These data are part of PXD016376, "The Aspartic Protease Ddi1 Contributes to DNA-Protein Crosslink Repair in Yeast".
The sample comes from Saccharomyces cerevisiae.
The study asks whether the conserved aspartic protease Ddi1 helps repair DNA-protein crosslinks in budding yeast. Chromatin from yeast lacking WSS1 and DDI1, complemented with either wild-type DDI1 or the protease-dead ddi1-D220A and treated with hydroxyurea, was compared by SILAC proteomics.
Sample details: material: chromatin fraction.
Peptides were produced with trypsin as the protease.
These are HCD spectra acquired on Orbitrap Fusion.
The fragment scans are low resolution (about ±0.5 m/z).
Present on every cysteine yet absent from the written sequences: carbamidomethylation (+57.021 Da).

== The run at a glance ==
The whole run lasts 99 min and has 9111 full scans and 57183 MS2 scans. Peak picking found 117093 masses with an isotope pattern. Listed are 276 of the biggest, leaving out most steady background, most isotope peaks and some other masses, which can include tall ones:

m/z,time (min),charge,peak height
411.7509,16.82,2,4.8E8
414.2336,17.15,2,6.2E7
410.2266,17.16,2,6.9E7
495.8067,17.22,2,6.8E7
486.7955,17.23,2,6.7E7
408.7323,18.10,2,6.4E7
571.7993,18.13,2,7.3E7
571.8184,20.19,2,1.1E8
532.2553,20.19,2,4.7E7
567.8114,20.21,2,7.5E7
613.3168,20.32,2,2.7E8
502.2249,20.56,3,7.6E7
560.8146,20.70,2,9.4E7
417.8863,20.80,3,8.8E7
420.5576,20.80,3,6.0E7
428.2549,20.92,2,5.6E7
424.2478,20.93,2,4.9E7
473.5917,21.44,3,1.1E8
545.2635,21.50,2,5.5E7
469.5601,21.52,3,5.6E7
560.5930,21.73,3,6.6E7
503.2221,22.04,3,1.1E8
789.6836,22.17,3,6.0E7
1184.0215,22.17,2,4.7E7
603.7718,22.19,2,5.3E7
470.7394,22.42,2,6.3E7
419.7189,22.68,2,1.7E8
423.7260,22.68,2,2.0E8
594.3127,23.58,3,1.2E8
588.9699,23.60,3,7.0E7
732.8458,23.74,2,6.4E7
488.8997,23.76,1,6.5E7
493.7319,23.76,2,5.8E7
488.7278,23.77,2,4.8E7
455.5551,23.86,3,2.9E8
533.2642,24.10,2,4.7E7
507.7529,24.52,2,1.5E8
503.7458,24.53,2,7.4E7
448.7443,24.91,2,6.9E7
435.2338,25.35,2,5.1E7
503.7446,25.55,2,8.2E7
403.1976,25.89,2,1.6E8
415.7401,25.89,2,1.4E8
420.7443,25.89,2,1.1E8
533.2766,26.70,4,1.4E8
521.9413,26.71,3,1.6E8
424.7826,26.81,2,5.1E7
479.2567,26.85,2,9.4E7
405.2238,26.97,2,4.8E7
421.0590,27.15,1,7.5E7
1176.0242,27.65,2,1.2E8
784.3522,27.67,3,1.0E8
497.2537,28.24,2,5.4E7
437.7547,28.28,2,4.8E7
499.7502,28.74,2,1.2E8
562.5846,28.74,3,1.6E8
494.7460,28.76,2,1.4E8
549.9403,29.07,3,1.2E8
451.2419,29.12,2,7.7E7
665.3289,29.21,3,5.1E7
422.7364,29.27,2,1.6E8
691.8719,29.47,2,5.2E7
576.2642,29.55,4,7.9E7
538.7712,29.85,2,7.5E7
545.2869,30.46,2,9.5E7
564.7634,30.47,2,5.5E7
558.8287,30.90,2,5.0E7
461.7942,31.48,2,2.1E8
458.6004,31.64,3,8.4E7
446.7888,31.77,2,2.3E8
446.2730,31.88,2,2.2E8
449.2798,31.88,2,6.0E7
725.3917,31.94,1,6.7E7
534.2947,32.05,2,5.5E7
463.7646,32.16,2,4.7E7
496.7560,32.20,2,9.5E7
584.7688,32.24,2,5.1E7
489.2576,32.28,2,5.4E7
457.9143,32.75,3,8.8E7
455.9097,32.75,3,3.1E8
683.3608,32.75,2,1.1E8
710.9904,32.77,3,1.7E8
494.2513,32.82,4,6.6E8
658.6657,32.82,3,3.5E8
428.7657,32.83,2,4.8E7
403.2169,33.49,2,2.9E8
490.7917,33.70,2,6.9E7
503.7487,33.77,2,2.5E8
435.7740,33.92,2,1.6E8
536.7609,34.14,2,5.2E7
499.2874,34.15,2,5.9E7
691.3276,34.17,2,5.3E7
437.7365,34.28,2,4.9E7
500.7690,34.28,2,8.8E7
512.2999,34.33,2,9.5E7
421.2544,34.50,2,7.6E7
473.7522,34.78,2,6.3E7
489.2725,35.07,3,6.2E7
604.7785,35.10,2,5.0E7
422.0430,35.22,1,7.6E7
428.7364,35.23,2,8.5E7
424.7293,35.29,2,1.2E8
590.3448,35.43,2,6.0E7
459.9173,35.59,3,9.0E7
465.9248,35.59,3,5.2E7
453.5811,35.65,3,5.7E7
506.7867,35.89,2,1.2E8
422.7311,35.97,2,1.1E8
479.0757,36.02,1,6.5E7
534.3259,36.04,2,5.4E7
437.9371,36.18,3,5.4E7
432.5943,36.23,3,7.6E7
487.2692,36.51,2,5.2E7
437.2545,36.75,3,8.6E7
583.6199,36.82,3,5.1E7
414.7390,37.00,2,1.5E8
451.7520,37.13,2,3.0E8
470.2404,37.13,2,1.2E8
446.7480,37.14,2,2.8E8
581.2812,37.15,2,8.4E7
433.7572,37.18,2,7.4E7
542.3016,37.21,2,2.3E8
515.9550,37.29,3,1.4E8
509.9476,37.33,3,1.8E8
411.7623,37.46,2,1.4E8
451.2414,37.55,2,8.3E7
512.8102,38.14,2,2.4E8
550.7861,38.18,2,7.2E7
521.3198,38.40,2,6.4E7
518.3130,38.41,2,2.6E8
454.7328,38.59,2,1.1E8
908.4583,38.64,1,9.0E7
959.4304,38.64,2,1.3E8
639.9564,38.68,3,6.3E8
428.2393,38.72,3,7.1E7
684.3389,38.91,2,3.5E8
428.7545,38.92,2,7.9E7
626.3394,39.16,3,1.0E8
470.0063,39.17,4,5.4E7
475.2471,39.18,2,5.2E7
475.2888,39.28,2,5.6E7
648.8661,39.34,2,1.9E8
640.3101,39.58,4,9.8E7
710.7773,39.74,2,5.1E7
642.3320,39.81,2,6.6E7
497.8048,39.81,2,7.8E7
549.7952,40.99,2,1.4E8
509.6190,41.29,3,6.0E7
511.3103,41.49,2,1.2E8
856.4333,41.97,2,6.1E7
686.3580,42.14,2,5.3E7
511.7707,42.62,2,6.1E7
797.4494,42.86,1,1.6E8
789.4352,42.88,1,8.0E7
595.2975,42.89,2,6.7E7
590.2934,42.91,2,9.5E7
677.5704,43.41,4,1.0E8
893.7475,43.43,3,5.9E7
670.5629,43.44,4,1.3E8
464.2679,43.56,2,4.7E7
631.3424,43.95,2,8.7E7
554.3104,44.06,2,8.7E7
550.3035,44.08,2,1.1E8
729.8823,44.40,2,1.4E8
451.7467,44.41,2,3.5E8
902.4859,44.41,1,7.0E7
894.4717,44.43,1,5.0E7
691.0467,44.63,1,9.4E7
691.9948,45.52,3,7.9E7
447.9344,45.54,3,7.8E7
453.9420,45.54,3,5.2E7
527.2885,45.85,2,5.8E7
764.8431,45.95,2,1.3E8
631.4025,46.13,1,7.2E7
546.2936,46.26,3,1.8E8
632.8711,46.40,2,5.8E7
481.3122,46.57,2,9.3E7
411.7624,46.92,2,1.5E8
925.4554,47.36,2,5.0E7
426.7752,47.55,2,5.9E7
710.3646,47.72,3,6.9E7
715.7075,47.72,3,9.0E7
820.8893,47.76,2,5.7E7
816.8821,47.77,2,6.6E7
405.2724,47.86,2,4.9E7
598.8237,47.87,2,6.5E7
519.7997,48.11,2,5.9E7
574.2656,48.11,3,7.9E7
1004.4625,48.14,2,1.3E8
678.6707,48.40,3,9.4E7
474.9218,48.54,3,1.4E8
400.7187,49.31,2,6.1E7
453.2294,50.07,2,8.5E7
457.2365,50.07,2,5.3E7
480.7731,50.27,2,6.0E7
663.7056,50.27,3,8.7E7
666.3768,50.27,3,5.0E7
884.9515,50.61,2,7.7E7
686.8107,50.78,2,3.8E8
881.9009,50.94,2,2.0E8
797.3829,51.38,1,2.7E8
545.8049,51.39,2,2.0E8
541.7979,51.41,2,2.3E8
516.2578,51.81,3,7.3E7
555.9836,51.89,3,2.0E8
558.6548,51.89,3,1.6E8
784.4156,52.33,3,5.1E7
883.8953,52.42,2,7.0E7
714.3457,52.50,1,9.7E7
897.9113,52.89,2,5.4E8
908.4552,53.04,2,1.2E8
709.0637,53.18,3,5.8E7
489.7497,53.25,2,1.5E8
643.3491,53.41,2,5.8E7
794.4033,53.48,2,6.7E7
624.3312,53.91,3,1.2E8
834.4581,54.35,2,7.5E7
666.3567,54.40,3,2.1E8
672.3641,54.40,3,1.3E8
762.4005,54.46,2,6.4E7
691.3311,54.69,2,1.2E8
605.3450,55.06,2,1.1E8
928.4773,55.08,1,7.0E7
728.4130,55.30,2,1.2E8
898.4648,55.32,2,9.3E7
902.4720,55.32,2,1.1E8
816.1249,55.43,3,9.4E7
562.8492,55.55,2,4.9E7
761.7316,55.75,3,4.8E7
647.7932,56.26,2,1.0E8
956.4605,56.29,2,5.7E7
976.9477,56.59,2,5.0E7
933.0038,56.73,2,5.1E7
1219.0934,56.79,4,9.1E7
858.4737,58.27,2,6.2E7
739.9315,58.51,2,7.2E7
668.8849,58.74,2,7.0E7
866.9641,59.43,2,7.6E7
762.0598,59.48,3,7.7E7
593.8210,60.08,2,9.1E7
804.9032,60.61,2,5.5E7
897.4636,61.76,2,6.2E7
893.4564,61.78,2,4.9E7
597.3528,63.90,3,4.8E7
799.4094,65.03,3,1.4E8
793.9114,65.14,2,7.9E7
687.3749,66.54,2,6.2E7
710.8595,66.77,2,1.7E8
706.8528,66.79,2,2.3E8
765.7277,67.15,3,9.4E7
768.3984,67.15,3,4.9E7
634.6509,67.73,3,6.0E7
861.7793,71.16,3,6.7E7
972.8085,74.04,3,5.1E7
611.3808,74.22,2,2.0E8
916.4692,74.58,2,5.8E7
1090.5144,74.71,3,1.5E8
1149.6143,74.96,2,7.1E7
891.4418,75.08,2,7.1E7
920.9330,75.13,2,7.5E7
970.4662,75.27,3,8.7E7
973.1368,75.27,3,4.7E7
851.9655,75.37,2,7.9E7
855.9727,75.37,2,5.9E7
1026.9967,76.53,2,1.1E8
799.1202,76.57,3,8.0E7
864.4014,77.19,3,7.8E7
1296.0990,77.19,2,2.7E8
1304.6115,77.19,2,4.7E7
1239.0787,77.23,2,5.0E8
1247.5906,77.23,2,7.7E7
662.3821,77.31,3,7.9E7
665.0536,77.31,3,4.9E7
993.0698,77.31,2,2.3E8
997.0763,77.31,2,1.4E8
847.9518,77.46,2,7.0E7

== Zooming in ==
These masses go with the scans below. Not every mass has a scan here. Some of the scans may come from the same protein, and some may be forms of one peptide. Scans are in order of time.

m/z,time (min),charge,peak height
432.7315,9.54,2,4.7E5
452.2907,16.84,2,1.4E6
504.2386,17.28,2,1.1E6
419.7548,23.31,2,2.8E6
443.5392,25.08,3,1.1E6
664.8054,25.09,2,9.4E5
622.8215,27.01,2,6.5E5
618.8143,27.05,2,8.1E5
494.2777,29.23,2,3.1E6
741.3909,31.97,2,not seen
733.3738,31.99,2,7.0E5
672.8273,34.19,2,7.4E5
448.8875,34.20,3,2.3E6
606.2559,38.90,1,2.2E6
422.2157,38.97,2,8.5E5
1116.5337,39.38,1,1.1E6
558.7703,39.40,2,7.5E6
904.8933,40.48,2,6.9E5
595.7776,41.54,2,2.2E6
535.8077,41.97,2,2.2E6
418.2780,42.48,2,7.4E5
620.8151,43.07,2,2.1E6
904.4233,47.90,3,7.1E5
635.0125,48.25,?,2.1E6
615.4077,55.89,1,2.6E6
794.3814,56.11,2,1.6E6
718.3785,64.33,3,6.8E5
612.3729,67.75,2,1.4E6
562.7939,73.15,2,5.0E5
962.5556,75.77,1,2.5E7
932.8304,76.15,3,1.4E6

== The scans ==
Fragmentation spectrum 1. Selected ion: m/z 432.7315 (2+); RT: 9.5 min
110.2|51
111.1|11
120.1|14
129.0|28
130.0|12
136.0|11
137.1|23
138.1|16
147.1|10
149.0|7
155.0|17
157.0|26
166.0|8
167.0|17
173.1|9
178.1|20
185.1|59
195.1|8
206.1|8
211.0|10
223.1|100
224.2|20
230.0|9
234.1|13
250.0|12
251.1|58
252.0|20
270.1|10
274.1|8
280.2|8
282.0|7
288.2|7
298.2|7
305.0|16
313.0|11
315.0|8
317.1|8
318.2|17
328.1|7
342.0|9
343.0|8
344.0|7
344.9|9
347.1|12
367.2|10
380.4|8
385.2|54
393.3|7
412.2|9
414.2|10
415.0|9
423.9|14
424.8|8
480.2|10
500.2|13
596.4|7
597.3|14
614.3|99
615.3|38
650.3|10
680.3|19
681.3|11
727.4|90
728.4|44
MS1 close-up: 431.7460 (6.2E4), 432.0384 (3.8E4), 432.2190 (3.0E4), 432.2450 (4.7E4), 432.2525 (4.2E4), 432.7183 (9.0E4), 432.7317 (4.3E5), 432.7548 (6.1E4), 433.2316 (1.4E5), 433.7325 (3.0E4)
Proposed sequence: HLNDSLR(+10)
Estimated confidence: firm, 99%
Other contenders: nothing close
Assignments: y_1 = 185.1, y_2 = 298.2, y_3 = 385.2, y_4 = 500.2, y_5 = 614.3, y_6 = 727.4, b_2 = 251.1, b_4 = 480.2, b_6 = 680.3, y_2-H2O = 280.2, y_3-H2O = 367.2, y_5-H2O = 596.4, y_5-NH3 = 597.3, b_3-H2O = 347.1, a_2 = 223.1, precursor-H2O(2+) = 423.9, y_5 M+1 = 615.3, b_6 M+1 = 681.3, y_6 M+1 = 728.4

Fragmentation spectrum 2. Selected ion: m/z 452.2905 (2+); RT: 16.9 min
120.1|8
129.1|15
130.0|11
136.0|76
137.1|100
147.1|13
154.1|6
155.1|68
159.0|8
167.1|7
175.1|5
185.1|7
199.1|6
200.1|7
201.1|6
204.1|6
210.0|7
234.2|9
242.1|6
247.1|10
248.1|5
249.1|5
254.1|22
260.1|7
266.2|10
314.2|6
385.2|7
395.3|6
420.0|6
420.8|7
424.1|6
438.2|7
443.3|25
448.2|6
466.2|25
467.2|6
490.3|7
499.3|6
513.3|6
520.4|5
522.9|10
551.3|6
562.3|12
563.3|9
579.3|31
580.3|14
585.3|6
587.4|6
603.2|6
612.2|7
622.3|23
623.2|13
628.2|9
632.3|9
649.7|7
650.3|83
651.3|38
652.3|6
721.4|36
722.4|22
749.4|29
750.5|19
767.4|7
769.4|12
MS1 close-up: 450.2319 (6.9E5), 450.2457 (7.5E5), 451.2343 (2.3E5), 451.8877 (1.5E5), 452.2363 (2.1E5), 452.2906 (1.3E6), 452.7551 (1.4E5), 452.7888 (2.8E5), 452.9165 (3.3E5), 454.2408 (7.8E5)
Proposed sequence: R(+10)VAELAVK(+8)
Estimated confidence: firm, 99%
Other contenders: nothing close
Assignments: y_1 = 155.1, y_2 = 254.1, b_2 = 266.2, b_4 = 466.2, b_5 = 579.3, b_6 = 650.3, b_7 = 749.4, y_1-H2O = 137.1, b_2-NH3 = 249.1, b_4-H2O = 448.2, b_5-NH3 = 562.3, b_6-H2O = 632.3, a_5 = 551.3, precursor-H2O(2+) = 443.3, b_4 M+1 = 467.2, b_5 M+1 = 580.3, b_6 M+1 = 651.3

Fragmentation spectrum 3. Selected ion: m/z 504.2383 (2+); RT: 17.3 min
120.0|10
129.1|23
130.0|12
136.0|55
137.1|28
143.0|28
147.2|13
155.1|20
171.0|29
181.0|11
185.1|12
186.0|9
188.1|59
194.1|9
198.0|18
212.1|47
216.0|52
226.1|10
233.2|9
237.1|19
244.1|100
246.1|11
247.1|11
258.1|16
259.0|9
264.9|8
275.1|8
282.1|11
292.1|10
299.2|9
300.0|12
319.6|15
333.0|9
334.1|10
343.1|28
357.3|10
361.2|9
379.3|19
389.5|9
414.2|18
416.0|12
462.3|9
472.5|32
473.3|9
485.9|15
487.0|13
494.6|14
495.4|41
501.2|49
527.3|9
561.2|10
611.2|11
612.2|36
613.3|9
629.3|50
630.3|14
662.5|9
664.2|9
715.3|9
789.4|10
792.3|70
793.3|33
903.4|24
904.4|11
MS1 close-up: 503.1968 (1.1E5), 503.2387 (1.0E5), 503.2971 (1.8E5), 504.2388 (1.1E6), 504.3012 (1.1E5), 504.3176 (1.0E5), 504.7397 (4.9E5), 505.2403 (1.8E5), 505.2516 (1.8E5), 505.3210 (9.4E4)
Proposed sequence: NTYQSAMGK(+8)
Estimated confidence: firm, 99%
Other contenders: nothing close
Assignments: y_1 = 155.1, y_2 = 212.1, y_3 = 343.1, y_4 = 414.2, y_5 = 501.2, y_6 = 629.3, y_7 = 792.3, b_2 = 216.0, y_2-H2O = 194.1, y_6-H2O = 611.2, y_6-NH3 = 612.2, b_2-H2O = 198.0, b_3-H2O = 361.2, a_2 = 188.1, precursor-H2O(2+) = 495.4, immonium Y = 136.0, y_6-NH3 M+1 = 613.3, y_6 M+1 = 630.3, y_7 M+1 = 793.3

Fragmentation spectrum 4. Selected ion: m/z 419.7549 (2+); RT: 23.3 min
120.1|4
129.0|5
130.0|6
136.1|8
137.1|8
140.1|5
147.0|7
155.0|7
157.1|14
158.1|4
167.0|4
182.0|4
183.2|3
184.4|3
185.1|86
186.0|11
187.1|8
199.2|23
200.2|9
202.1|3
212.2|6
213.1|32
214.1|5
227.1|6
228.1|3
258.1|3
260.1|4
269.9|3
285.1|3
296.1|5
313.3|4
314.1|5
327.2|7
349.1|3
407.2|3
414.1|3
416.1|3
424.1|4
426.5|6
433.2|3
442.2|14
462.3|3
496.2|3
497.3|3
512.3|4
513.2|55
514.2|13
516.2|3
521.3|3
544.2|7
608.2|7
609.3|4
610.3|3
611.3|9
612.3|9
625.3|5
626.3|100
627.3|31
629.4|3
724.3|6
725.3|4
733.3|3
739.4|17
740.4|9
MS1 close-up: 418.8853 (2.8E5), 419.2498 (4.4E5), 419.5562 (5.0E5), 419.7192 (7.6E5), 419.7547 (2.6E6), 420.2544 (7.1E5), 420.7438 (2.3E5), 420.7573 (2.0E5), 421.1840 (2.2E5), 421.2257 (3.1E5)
Proposed sequence: VLIAQER(+10)
Estimated confidence: firm, 99%
Other contenders: nothing close
Assignments: y_2 = 314.1, y_3 = 442.2, y_4 = 513.2, y_5 = 626.3, y_6 = 739.4, b_2 = 213.1, y_3-H2O = 424.1, y_4-NH3 = 496.2, y_1 or a_2 = 185.1, y_4 M+1 = 514.2, y_5 M+1 = 627.3, y_6 M+1 = 740.4

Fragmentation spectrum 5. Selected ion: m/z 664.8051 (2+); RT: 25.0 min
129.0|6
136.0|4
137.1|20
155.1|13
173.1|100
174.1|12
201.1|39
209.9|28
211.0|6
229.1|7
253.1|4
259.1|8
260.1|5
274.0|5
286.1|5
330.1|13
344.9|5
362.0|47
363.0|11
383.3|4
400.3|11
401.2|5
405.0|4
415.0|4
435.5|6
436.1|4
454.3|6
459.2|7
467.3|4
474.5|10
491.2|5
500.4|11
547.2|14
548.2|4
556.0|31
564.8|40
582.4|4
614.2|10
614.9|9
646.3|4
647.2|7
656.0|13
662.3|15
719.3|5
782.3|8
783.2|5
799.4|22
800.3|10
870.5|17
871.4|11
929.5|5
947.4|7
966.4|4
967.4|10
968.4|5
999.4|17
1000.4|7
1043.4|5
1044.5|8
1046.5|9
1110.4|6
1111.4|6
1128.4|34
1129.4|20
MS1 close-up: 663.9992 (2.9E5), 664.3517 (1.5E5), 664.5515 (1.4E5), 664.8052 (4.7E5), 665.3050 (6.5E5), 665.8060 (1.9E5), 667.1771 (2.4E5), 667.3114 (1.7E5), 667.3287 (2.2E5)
Proposed sequence: TVEEAHDFNMK(+8)
Estimated confidence: firm, 99%
Other contenders: nothing close
Assignments: y_1 = 155.1, y_2 = 286.1, y_3 = 400.3, y_4 = 547.2, y_5 = 662.3, y_6 = 799.4, y_7 = 870.5, y_8 = 999.4, y_8(2+) = 500.4, y_9 = 1128.4, y_9(2+) = 564.8, y_10(2+) = 614.2, b_2 = 201.1, b_3 = 330.1, b_4 = 459.2, b_8 = 929.5, b_9 = 1043.4, y_1-H2O = 137.1, y_3-NH3 = 383.3, y_9-H2O = 1110.4, y_9-NH3 = 1111.4, y_9-H2O(2+) = 556.0, a_2 = 173.1, precursor-H2O(2+) = 656.0, y_4 M+1 = 548.2, y_6 M+1 = 800.3, y_7 M+1 = 871.4, y_8 M+1 = 1000.4, y_9 M+1 = 1129.4

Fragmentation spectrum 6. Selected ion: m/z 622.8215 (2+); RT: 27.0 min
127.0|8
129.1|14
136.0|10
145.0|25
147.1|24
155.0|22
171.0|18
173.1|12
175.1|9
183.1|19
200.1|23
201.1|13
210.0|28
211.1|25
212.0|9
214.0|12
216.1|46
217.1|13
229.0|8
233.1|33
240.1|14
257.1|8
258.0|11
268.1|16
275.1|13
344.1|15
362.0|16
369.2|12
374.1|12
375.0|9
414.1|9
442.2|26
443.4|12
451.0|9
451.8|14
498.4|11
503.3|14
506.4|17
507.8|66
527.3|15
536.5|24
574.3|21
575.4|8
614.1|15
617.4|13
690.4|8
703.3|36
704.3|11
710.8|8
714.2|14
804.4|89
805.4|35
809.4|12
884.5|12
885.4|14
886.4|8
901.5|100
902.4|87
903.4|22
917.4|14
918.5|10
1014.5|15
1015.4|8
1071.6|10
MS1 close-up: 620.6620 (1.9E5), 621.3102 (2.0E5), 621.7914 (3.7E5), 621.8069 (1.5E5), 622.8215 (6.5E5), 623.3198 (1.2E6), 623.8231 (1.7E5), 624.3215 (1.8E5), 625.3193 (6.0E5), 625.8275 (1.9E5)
Proposed sequence: SGAQPNYSATLK(+8)
Estimated confidence: firm, 99%
Other contenders: nothing close
Assignments: y_1 = 155.0, y_2 = 268.1, y_3 = 369.2, y_5 = 527.3, y_6 = 690.4, y_7 = 804.4, y_8 = 901.5, b_2 = 145.0, b_3 = 216.1, b_4 = 344.1, y_8-NH3 = 884.5, b_2-H2O = 127.0, immonium Y = 136.0, y_7 M+1 = 805.4

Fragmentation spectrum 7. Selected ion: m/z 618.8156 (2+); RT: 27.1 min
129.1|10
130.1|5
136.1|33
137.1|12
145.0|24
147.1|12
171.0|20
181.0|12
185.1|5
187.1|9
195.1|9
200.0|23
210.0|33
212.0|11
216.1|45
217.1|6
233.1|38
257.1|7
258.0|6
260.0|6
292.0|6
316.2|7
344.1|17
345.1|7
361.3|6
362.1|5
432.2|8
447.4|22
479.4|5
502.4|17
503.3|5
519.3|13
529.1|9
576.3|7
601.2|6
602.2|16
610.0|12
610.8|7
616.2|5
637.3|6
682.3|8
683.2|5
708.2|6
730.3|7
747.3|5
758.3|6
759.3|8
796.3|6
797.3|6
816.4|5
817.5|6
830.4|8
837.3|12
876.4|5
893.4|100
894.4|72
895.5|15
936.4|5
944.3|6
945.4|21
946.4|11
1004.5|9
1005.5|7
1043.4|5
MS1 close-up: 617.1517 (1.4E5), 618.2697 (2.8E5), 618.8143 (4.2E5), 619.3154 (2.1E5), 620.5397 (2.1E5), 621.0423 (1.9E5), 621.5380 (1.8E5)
Against scan 6, the neutral mass is about 8.01 Da lighter. Recurring here: scan 6's b_2, b_3 and b_4. Shifted by that mass: that scan's y_1 to 147.1, y_2 to 260.0, y_3 to 361.3, y_5 to 519.3, y_6 to 682.3.
Proposed sequence: SGAQPNYSATLK
Estimated confidence: firm, 99%
Other contenders: nothing close
Assignments: y_1 = 147.1, y_2 = 260.0, y_3 = 361.3, y_4 = 432.2, y_5 = 519.3, y_6 = 682.3, y_7 = 796.3, y_8 = 893.4, y_8(2+) = 447.4, b_2 = 145.0, b_3 = 216.1, b_4 = 344.1, y_1-H2O = 129.1, y_9-NH3 = 1004.5, y_9-H2O(2+) = 502.4, a_4 = 316.2, precursor-H2O(2+) = 610.0, immonium Y = 136.1, y_6 M+1 = 683.2, y_8 M+1 = 894.4, y_9-NH3 M+1 = 1005.5

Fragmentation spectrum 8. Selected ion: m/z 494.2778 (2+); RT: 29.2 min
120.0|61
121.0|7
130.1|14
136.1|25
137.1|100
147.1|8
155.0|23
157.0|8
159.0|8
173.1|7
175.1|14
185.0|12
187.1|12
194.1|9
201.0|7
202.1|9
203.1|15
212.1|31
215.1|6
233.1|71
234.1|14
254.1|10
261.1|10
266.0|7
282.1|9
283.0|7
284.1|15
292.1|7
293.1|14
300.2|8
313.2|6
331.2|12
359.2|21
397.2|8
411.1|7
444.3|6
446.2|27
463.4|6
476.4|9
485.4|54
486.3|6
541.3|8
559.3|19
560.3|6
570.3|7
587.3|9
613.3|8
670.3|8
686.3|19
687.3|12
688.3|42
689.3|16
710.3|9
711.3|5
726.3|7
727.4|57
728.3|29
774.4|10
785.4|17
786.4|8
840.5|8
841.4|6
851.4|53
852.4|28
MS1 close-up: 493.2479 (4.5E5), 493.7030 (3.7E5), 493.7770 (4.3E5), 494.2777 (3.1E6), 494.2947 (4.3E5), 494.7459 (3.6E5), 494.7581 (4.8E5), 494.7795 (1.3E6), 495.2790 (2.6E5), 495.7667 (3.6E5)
Proposed sequence: K(+8)YEISFGK(+8)
Estimated confidence: firm, 99%
Other contenders: nothing close
Assignments: y_1 = 155.0, y_2 = 212.1, y_3 = 359.2, y_4 = 446.2, y_5 = 559.3, y_6 = 688.3, y_7 = 851.4, b_2 = 300.2, y_1-H2O = 137.1, y_2-H2O = 194.1, y_5-H2O = 541.3, y_6-H2O = 670.3, b_2-H2O = 282.1, b_3-H2O = 411.1, precursor-H2O(2+) = 485.4, immonium F = 120.0, immonium Y = 136.1, y_5 M+1 = 560.3, y_6 M+1 = 689.3, y_7 M+1 = 852.4

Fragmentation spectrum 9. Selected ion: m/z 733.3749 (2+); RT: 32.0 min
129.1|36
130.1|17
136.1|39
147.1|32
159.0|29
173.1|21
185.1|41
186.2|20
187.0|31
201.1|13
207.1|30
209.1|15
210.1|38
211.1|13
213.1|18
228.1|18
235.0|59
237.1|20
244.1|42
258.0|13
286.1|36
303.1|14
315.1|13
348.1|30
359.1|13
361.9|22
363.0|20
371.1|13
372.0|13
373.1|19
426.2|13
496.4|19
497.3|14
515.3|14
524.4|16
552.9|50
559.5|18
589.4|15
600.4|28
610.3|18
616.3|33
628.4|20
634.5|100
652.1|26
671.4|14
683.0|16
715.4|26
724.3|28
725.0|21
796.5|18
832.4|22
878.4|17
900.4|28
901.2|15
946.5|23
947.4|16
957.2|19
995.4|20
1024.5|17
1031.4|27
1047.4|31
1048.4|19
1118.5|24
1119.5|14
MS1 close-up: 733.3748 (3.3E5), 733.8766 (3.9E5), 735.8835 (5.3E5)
Proposed sequence: YALATGNWGEQKK
Estimated confidence: firm, 99%
Other contenders: nothing close
Assignments: y_1 = 147.1, y_5 = 589.4, y_8 = 946.5, y_9 = 1047.4, y_9(2+) = 524.4, y_10 = 1118.5, y_11(2+) = 616.3, b_2 = 235.0, b_3 = 348.1, y_1-H2O = 129.1, a_2 = 207.1, y_4-NH3 or y_9-H2O(2+) = 515.3, precursor-H2O(2+) = 724.3, immonium W = 159.0, y_8 M+1 = 947.4, y_9 M+1 = 1048.4, y_10 M+1 = 1119.5

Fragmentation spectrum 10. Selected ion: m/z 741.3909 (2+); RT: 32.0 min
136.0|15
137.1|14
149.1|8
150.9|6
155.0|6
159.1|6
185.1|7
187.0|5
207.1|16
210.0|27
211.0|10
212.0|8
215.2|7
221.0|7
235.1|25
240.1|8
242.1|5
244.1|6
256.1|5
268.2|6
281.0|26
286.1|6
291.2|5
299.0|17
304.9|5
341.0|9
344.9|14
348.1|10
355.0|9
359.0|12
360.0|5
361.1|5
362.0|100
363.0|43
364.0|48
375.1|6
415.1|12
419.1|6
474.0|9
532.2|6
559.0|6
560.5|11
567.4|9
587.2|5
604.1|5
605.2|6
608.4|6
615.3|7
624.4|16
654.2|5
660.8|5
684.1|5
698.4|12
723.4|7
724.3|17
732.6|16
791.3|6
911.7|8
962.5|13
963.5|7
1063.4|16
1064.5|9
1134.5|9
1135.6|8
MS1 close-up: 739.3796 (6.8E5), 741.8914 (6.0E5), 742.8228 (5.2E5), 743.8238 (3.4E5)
Compared with scan 9, this peptide measures about 16.03 Da heavier. The peaks in common include that scan's b_2 and b_3. Shifted by that mass, divided by the ion's charge: scan 9's y_5 to 605.2, y_8 to 962.5, y_9(2+) to 532.2, y_10 to 1134.5, y_11(2+) to 624.4.
Proposed sequence: YALATGNWGEQK(+8)K(+8)
Estimated confidence: firm, 99%
Other contenders: nothing close
Assignments: y_1 = 155.0, y_2 = 291.2, y_5 = 605.2, y_8 = 962.5, y_9(2+) = 532.2, y_10 = 1134.5, y_11(2+) = 624.4, b_2 = 235.1, b_3 = 348.1, a_2 = 207.1, b_10 or y_9 = 1063.4, precursor-H2O(2+) = 732.6, immonium W = 159.1, y_8 M+1 = 963.5, y_10 M+1 = 1135.6

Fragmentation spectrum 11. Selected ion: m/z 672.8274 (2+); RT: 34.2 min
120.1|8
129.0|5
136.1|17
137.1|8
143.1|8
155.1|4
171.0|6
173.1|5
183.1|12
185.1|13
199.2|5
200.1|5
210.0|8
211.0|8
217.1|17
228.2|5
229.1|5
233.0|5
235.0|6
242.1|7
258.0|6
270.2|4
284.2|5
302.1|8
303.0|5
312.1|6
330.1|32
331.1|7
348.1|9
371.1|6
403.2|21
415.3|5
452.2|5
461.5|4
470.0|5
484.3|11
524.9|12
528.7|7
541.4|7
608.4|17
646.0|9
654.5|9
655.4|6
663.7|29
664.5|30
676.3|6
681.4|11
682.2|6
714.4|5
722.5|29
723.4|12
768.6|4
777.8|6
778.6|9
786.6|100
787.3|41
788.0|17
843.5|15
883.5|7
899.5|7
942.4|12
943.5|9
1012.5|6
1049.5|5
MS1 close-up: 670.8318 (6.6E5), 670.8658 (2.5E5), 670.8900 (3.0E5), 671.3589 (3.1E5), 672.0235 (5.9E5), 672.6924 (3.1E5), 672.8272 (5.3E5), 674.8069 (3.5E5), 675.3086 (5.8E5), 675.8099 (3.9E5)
Proposed sequence: ER(+10)LMEASDAFR(+10)
Estimated confidence: good, 95%
Other contenders: nothing close
Assignments: y_1 = 185.1, y_3 = 403.2, y_6 = 676.3, y_9 = 1049.5, y_10(2+) = 608.4, b_8 = 942.4, y_7-H2O = 787.3, precursor-H2O(2+) = 663.7, immonium F = 120.1

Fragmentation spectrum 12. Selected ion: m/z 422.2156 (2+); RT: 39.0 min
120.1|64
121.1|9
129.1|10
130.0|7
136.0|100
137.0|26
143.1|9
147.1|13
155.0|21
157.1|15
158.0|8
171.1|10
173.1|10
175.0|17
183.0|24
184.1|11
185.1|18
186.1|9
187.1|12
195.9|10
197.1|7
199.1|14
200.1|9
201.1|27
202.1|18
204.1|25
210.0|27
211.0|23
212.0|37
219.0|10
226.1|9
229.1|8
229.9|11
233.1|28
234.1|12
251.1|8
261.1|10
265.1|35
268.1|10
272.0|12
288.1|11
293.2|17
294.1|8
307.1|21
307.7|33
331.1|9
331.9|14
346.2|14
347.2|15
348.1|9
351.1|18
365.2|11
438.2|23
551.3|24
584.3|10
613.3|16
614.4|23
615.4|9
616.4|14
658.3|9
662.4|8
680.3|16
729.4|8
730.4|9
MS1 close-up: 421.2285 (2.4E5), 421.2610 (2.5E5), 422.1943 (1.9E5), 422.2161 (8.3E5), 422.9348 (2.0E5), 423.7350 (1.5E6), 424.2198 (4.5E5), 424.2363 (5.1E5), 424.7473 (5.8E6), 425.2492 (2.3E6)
Proposed sequence: YEISFGK
Estimated confidence: firm, 99%
Other contenders: nothing close
Assignments: y_1 = 147.1, y_2 = 204.1, y_3 = 351.1, y_4 = 438.2, y_5 = 551.3, y_6 = 680.3, b_2 = 293.2, y_1-H2O = 129.1, y_2-NH3 = 187.1, y_6-H2O = 662.4, a_2 = 265.1, immonium F = 120.1

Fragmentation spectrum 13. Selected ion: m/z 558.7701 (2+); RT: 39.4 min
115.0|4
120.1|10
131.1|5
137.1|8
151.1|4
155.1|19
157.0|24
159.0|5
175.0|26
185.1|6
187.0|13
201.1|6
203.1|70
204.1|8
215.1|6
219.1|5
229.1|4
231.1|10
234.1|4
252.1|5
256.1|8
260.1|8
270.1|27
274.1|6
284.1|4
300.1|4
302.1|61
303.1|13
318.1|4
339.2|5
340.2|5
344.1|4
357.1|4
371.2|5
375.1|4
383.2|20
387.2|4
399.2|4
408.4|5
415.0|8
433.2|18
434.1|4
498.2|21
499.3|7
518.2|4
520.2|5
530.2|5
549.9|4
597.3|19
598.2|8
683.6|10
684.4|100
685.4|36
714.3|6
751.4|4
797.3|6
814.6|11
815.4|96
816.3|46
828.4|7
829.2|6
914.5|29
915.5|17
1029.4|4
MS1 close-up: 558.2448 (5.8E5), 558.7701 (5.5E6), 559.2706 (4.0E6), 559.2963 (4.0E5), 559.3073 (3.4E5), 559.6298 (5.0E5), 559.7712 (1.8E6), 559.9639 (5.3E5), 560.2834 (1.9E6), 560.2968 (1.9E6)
Proposed sequence: SDVMSVDIDK(+8)
Estimated confidence: firm, 99%
Other contenders: nothing close
Assignments: y_1 = 155.1, y_2 = 270.1, y_3 = 383.2, y_4 = 498.2, y_5 = 597.3, y_6 = 684.4, y_7 = 815.4, y_7(2+) = 408.4, y_8 = 914.5, b_2 = 203.1, b_3 = 302.1, b_4 = 433.2, b_5 = 520.2, y_1-H2O = 137.1, y_2-H2O = 252.1, y_7-H2O = 797.3, b_2-H2O = 185.1, b_3-H2O = 284.1, b_4-H2O = 415.0, a_2 = 175.0, a_3 = 274.1, b_4 M+1 = 434.1, y_4 M+1 = 499.3, y_5 M+1 = 598.2, y_6 M+1 = 685.4, y_7 M+1 = 816.3, y_8 M+1 = 915.5

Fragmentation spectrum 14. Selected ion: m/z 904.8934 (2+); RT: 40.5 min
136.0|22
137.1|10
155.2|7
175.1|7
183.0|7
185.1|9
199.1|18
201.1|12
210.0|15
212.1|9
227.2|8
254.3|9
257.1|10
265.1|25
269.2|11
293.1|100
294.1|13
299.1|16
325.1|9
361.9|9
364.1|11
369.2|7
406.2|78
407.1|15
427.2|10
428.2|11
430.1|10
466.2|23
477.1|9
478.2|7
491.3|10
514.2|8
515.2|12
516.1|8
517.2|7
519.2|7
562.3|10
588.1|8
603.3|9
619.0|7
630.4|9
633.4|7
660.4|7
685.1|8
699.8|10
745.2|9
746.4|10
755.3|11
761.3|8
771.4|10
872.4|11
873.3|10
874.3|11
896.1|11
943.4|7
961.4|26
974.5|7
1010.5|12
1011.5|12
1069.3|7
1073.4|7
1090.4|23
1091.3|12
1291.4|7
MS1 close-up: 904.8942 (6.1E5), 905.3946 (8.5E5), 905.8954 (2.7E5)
Proposed sequence: YELIAEESEDDSESGK(+8)
Estimated confidence: firm, 99%
Other contenders: nothing close
Assignments: y_1 = 155.2, y_2 = 212.1, y_3 = 299.1, y_4 = 428.2, y_5 = 515.2, y_6 = 630.4, y_7 = 745.2, y_8 = 874.3, y_9 = 961.4, y_10 = 1090.4, b_2 = 293.1, b_3 = 406.2, b_4 = 519.2, y_9-H2O = 943.4, y_10-NH3 = 1073.4, a_2 = 265.1, a_4 = 491.3, a_5 = 562.3, precursor-H2O(2+) = 896.1, b_3 M+1 = 407.1, y_10 M+1 = 1091.3

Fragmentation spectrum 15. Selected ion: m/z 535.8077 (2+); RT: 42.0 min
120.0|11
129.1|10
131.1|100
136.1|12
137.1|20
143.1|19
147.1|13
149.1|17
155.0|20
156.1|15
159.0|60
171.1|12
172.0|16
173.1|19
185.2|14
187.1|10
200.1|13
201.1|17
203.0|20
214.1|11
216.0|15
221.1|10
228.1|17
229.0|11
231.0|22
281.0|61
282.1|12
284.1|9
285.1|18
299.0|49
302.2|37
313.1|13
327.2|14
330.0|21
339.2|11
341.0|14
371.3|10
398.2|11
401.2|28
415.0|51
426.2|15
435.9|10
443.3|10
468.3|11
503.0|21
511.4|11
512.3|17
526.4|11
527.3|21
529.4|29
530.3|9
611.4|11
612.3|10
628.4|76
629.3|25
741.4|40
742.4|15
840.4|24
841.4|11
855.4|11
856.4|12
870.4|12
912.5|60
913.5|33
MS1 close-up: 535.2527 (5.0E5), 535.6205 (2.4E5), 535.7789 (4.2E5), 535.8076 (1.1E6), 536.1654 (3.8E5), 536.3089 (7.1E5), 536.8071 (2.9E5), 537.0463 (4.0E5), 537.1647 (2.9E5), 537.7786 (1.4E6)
Proposed sequence: SAGNIVQVFK(+8)
Estimated confidence: firm, 99%
Other contenders: nothing close
Assignments: y_1 = 155.0, y_2 = 302.2, y_3 = 401.2, y_4 = 529.4, y_5 = 628.4, y_6 = 741.4, y_6(2+) = 371.3, y_7 = 855.4, y_8 = 912.5, b_2 = 159.0, b_3 = 216.0, b_4 = 330.0, b_5 = 443.3, y_2-H2O = 284.1, y_2-NH3 = 285.1, b_4-NH3 = 313.1, b_5-NH3 = 426.2, a_2 = 131.1, immonium F = 120.0, y_4 M+1 = 530.3, y_5 M+1 = 629.3, y_6 M+1 = 742.4, y_8 M+1 = 913.5

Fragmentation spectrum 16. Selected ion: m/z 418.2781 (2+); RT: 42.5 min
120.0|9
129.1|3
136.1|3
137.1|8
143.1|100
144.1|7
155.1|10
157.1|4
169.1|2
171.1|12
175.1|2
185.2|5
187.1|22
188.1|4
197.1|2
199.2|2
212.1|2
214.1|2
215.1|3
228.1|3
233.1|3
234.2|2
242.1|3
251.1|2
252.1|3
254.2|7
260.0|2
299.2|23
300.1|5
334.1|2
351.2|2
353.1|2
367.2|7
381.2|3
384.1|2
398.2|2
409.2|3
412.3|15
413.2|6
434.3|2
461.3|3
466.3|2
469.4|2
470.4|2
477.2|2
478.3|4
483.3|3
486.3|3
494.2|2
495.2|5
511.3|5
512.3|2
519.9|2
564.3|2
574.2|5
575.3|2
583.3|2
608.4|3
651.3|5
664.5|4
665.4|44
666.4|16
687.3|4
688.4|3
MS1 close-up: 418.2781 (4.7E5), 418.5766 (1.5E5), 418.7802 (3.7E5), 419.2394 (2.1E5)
Proposed sequence: GIGLQLVK(+8)
Estimated confidence: firm, 99%
Other contenders: nothing close
Assignments: y_1 = 155.1, y_2 = 254.2, y_3 = 367.2, y_5 = 608.4, y_6 = 665.4, b_2 = 171.1, b_3 = 228.1, y_1-H2O = 137.1, y_4-NH3 = 478.3, b_6-H2O = 564.3, a_2 = 143.1, y_6 M+1 = 666.4

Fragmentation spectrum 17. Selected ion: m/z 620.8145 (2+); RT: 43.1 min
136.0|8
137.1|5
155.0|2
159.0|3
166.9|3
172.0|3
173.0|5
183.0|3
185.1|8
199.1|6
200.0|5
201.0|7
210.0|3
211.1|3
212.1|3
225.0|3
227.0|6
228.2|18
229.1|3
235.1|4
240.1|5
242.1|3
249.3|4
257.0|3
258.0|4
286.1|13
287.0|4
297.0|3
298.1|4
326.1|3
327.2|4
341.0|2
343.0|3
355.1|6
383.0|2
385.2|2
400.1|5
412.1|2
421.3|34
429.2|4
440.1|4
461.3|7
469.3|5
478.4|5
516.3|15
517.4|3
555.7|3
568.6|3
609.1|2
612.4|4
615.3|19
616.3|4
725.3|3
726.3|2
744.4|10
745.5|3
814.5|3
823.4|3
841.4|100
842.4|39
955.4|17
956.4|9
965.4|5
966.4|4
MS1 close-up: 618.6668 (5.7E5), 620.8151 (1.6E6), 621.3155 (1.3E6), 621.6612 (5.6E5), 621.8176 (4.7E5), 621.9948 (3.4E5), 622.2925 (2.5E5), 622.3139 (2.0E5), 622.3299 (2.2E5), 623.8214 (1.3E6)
Proposed sequence: GDINPEVSMIR(+10)
Estimated confidence: firm, 99%
Other contenders: nothing close
Assignments: y_1 = 185.1, y_2 = 298.1, y_3 = 429.2, y_4 = 516.3, y_5 = 615.3, y_6 = 744.4, y_7 = 841.4, y_7(2+) = 421.3, y_8 = 955.4, b_2 = 173.0, b_3 = 286.1, b_4 = 400.1, b_7 = 725.3, y_7-H2O = 823.4, b_2-H2O = 155.0, b_4-NH3 = 383.0, b_6-NH3 = 609.1, a_3 = 258.0, y_4 M+1 = 517.4, y_5 M+1 = 616.3, y_6 M+1 = 745.5, y_7 M+1 = 842.4, y_8 M+1 = 956.4

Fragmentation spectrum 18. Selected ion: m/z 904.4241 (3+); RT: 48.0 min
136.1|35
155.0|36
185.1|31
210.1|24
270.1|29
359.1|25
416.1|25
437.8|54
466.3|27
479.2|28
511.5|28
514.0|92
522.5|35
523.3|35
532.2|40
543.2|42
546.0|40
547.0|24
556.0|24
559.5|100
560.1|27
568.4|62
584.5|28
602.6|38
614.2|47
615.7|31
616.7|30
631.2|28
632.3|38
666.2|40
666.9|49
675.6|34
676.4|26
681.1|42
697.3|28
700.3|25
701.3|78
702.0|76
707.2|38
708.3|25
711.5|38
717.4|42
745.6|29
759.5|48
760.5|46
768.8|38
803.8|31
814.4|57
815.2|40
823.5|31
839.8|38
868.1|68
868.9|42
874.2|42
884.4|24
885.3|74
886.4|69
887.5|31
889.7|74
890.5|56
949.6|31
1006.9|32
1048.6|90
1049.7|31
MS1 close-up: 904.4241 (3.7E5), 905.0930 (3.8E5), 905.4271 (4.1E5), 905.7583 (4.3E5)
Proposed sequence: GHSHIVQDCTLTADGAYALSASWDK(+8)
Estimated confidence: firm, 99%
Other contenders: nothing close
Assignments: y_1 = 155.0, y_2 = 270.1, y_4 = 543.2, y_5 = 614.2, y_6 = 701.3, y_7 = 814.4, y_8 = 885.3, y_9 = 1048.6, b_4(2+) = 210.1, b_5 = 532.2, b_6 = 631.2, b_8(2+) = 437.8, b_10(2+) = 568.4, b_12(2+) = 675.6, b_14(2+) = 768.8, b_18(2+) = 949.6, b_20(3+) = 700.3, b_7 or b_14-H2O(2+) = 759.5, y_16(2+) or y_23(3+) = 839.8, immonium Y = 136.1

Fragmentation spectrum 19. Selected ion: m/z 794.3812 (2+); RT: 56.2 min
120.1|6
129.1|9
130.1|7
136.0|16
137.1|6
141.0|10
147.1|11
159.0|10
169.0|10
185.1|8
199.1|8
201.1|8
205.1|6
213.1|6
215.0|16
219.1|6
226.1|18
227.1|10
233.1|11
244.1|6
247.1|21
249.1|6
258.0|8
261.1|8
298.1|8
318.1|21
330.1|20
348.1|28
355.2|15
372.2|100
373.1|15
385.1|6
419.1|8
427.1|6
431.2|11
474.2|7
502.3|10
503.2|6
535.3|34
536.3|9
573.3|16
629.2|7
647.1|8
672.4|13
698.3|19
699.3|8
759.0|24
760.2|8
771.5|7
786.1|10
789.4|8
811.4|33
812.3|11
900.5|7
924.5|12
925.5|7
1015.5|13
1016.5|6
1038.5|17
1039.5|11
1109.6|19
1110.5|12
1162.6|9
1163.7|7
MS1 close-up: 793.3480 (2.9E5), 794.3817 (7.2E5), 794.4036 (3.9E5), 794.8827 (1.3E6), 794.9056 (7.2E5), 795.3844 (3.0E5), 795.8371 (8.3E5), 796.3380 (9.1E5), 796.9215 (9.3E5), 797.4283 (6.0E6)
Proposed sequence: MDTMANILYYPQK
Estimated confidence: firm, 99%
Other contenders: nothing close
Assignments: y_1 = 147.1, y_3 = 372.2, y_4 = 535.3, y_5 = 698.3, y_6 = 811.4, y_7 = 924.5, y_8 = 1038.5, y_9 = 1109.6, b_2 = 247.1, b_3 = 348.1, y_1-H2O = 129.1, y_2-NH3 = 258.0, y_3-NH3 = 355.2, b_3-H2O = 330.1, b_6-NH3 = 647.1, a_2 = 219.1, immonium Y = 136.0, y_3 M+1 = 373.1, y_4 M+1 = 536.3, y_5 M+1 = 699.3, y_6 M+1 = 812.3, y_7 M+1 = 925.5, y_8 M+1 = 1039.5, y_9 M+1 = 1110.5

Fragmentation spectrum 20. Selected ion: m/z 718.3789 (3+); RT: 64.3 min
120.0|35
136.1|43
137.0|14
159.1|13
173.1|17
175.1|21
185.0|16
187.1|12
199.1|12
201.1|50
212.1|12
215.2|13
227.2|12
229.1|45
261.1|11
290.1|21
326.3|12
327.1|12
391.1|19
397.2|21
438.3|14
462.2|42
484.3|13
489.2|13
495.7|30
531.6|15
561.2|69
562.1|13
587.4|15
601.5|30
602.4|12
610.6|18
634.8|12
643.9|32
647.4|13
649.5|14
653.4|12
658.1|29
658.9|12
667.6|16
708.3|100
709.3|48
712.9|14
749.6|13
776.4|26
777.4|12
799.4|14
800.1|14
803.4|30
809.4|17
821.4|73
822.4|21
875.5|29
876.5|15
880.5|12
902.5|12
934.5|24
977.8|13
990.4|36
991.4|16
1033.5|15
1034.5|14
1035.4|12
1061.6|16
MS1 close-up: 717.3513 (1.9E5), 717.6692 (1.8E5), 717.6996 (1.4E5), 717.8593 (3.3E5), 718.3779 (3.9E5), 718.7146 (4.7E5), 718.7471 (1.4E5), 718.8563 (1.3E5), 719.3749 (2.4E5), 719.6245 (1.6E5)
Proposed sequence: VRDIYEVDAGTLLFVATDR
Estimated confidence: firm, 99%
Other contenders: nothing close
Assignments: y_1 = 175.1, y_2 = 290.1, y_3 = 391.1, y_4 = 462.2, y_5 = 561.2, y_6 = 708.3, y_7 = 821.4, y_8 = 934.5, b_4 = 484.3, b_5 = 647.4, b_6 = 776.4, b_7 = 875.5, b_7(2+) = 438.3, b_8 = 990.4, b_8(2+) = 495.7, b_9 = 1061.6, y_7-H2O = 803.4, immonium F = 120.0, immonium Y = 136.1, y_5 M+1 = 562.1, y_6 M+1 = 709.3, b_6 M+1 = 777.4, y_7 M+1 = 822.4, b_7 M+1 = 876.5, b_8 M+1 = 991.4

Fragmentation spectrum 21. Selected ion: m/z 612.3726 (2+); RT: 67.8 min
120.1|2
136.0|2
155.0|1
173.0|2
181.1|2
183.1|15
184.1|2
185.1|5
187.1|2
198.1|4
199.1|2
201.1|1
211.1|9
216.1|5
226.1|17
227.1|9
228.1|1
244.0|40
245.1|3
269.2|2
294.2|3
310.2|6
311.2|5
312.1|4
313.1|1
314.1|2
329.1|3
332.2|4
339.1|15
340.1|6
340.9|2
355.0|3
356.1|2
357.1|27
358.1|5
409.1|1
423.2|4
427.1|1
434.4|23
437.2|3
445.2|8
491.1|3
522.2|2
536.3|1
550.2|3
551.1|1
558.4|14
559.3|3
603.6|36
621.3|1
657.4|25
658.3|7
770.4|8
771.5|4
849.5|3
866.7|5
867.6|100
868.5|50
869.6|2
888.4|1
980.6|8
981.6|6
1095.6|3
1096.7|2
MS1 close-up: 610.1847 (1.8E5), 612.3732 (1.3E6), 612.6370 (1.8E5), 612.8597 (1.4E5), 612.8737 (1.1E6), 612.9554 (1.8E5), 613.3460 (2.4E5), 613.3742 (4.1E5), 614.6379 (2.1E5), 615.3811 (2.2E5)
Proposed sequence: QDIPIVIIFR(+10)
Estimated confidence: firm, 99%
Other contenders: nothing close
Assignments: y_1 = 185.1, y_2 = 332.2, y_3 = 445.2, y_4 = 558.4, y_5 = 657.4, y_6 = 770.4, y_7 = 867.6, y_7(2+) = 434.4, y_8 = 980.6, y_9 = 1095.6, b_2 = 244.0, b_3 = 357.1, y_2-H2O = 314.1, y_7-H2O = 849.5, b_2-H2O = 226.1, b_3-H2O = 339.1, b_4-NH3 = 437.2, b_5-NH3 = 550.2, a_2 = 216.1, precursor-H2O(2+) = 603.6, immonium F = 120.1, b_3 M+1 = 358.1, y_4 M+1 = 559.3, y_5 M+1 = 658.3, y_6 M+1 = 771.5, y_7 M+1 = 868.5, y_8 M+1 = 981.6, y_9 M+1 = 1096.7

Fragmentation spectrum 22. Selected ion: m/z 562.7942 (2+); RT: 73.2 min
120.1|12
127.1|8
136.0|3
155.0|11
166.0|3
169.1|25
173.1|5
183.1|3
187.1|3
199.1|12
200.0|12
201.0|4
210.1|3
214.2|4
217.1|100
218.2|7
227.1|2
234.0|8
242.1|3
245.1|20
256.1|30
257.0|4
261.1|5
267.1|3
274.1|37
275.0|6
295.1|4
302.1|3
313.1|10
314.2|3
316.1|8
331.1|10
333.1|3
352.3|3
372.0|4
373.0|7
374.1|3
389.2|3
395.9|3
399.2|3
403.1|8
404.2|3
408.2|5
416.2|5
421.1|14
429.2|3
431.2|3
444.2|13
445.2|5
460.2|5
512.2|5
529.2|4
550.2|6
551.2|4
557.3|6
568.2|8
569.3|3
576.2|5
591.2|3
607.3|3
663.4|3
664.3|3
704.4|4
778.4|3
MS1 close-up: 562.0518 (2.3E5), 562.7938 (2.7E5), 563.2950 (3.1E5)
Proposed sequence: LMAQIFFGPT
Estimated confidence: firm, 99%
Other contenders: nothing close
Assignments: y_3 = 274.1, y_4 = 421.1, y_5 = 568.2, b_2 = 245.1, b_3 = 316.1, b_4 = 444.2, b_5 = 557.3, b_6 = 704.4, y_2-H2O = 199.1, y_3-H2O = 256.1, y_4-H2O = 403.1, y_5-H2O = 550.2, y_6-H2O = 663.4, b_2-H2O = 227.1, a_4 = 416.2, a_2 or y_2 = 217.1, b_4 M+1 = 445.2, y_5 M+1 = 569.3

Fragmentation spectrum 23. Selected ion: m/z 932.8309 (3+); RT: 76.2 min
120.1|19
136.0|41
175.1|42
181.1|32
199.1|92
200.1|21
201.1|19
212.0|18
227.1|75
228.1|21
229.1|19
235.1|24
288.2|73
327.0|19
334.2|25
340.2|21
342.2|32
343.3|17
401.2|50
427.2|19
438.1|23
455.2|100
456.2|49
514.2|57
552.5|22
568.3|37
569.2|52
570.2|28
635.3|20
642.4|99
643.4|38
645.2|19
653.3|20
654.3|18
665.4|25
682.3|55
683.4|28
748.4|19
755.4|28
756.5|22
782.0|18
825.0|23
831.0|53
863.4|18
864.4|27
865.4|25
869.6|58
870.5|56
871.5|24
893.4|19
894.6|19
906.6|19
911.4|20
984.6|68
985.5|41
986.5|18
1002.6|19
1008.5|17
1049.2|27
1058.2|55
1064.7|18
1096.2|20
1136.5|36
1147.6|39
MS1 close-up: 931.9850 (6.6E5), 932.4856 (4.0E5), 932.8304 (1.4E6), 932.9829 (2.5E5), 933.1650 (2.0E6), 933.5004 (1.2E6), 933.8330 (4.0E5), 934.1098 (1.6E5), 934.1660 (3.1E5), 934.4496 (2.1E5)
Proposed sequence: LLLDLNPNDQPTLSDYDNIQLLLR
Estimated confidence: firm, 99%
Other contenders: nothing close
Assignments: y_1 = 175.1, y_2 = 288.2, y_3 = 401.2, y_4 = 514.2, y_5 = 642.4, y_6 = 755.4, y_7 = 869.6, y_8 = 984.6, y_9 = 1147.6, y_14(2+) = 831.0, y_18(2+) = 1058.2, b_2 = 227.1, b_3 = 340.2, b_4 = 455.2, b_5 = 568.3, b_6 = 682.3, b_8 = 893.4, b_9 = 1008.5, b_10 = 1136.5, y_18-H2O(2+) = 1049.2, b_6-NH3 = 665.4, a_2 = 199.1, immonium Y = 136.0, y_5 M+1 = 643.4, b_6 M+1 = 683.4, y_8 M+1 = 985.5

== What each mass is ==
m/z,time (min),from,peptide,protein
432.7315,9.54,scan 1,HLNDSLR(+10),EMW1
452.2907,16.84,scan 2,R(+10)VAELAVK(+8),ADE1
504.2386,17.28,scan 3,NTYQSAMGK(+8),RPB2
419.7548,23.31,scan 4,VLIAQER(+10),RPB2
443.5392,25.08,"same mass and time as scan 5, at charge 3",TVEEAHDFNMK(+8),RPB2
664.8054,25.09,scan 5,TVEEAHDFNMK(+8),RPB2
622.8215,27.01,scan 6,SGAQPNYSATLK(+8),EMW1
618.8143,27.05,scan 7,SGAQPNYSATLK,EMW1
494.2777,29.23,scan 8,K(+8)YEISFGK(+8),RPB2
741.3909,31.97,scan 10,YALATGNWGEQK(+8)K(+8),RPB2
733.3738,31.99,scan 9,YALATGNWGEQKK,RPB2
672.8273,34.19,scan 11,ER(+10)LMEASDAFR(+10),RPB2
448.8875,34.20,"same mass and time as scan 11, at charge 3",ER(+10)LMEASDAFR(+10),RPB2
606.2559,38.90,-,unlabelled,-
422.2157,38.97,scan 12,YEISFGK,RPB2
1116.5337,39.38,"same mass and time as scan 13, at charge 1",SDVMSVDIDK(+8),ASC1
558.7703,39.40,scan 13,SDVMSVDIDK(+8),ASC1
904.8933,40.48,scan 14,YELIAEESEDDSESGK(+8),RPB2
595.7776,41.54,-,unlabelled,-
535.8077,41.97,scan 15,SAGNIVQVFK(+8),RPB2
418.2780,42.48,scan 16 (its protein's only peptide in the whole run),GIGLQLVK(+8),IRC24 (rests on one peptide)
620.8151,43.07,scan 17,GDINPEVSMIR(+10),RPB2
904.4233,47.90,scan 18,GHSHIVQDCTLTADGAYALSASWDK(+8),ASC1
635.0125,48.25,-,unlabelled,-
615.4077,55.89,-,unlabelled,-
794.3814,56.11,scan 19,MDTMANILYYPQK,RPB2
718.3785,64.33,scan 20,VRDIYEVDAGTLLFVATDR,ADE1
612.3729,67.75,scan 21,QDIPIVIIFR(+10),RPB2
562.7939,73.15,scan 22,LMAQIFFGPT,RPB2
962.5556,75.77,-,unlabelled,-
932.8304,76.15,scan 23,LLLDLNPNDQPTLSDYDNIQLLLR,EMW1

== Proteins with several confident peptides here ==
- Scans 1, 6, 7 and 23: 3 peptides of Essential for maintenance of the cell wall protein 1 (EMW1, P42842). These scans cover residues 384-407 and 613-631 of its 904 residues.
- Scans 2 and 20: 2 peptides of Phosphoribosylaminoimidazole-succinocarboxamide synthase (ADE1, P27616). These scans cover residues 20-38 and 190-197 of its 306 residues.
- Scans 3, 4, 5, 8, 9, 10, 11, 12, 14, 15, 17, 19, 21 and 22: 13 peptides of DNA-directed RNA polymerase II subunit RPB2 (RPB2, P08518). These scans cover residues 87-94, 149-164, 211-227, 278-287, 435-445, 459-471, 607-617, 767-775, 789-801, 1081-1090 and 1149-1159 of its 1224 residues.
- Scans 13 and 18: 2 peptides of Small ribosomal subunit protein RACK1 (ASC1, P38011). These scans cover residues 63-87 and 108-117 of its 319 residues.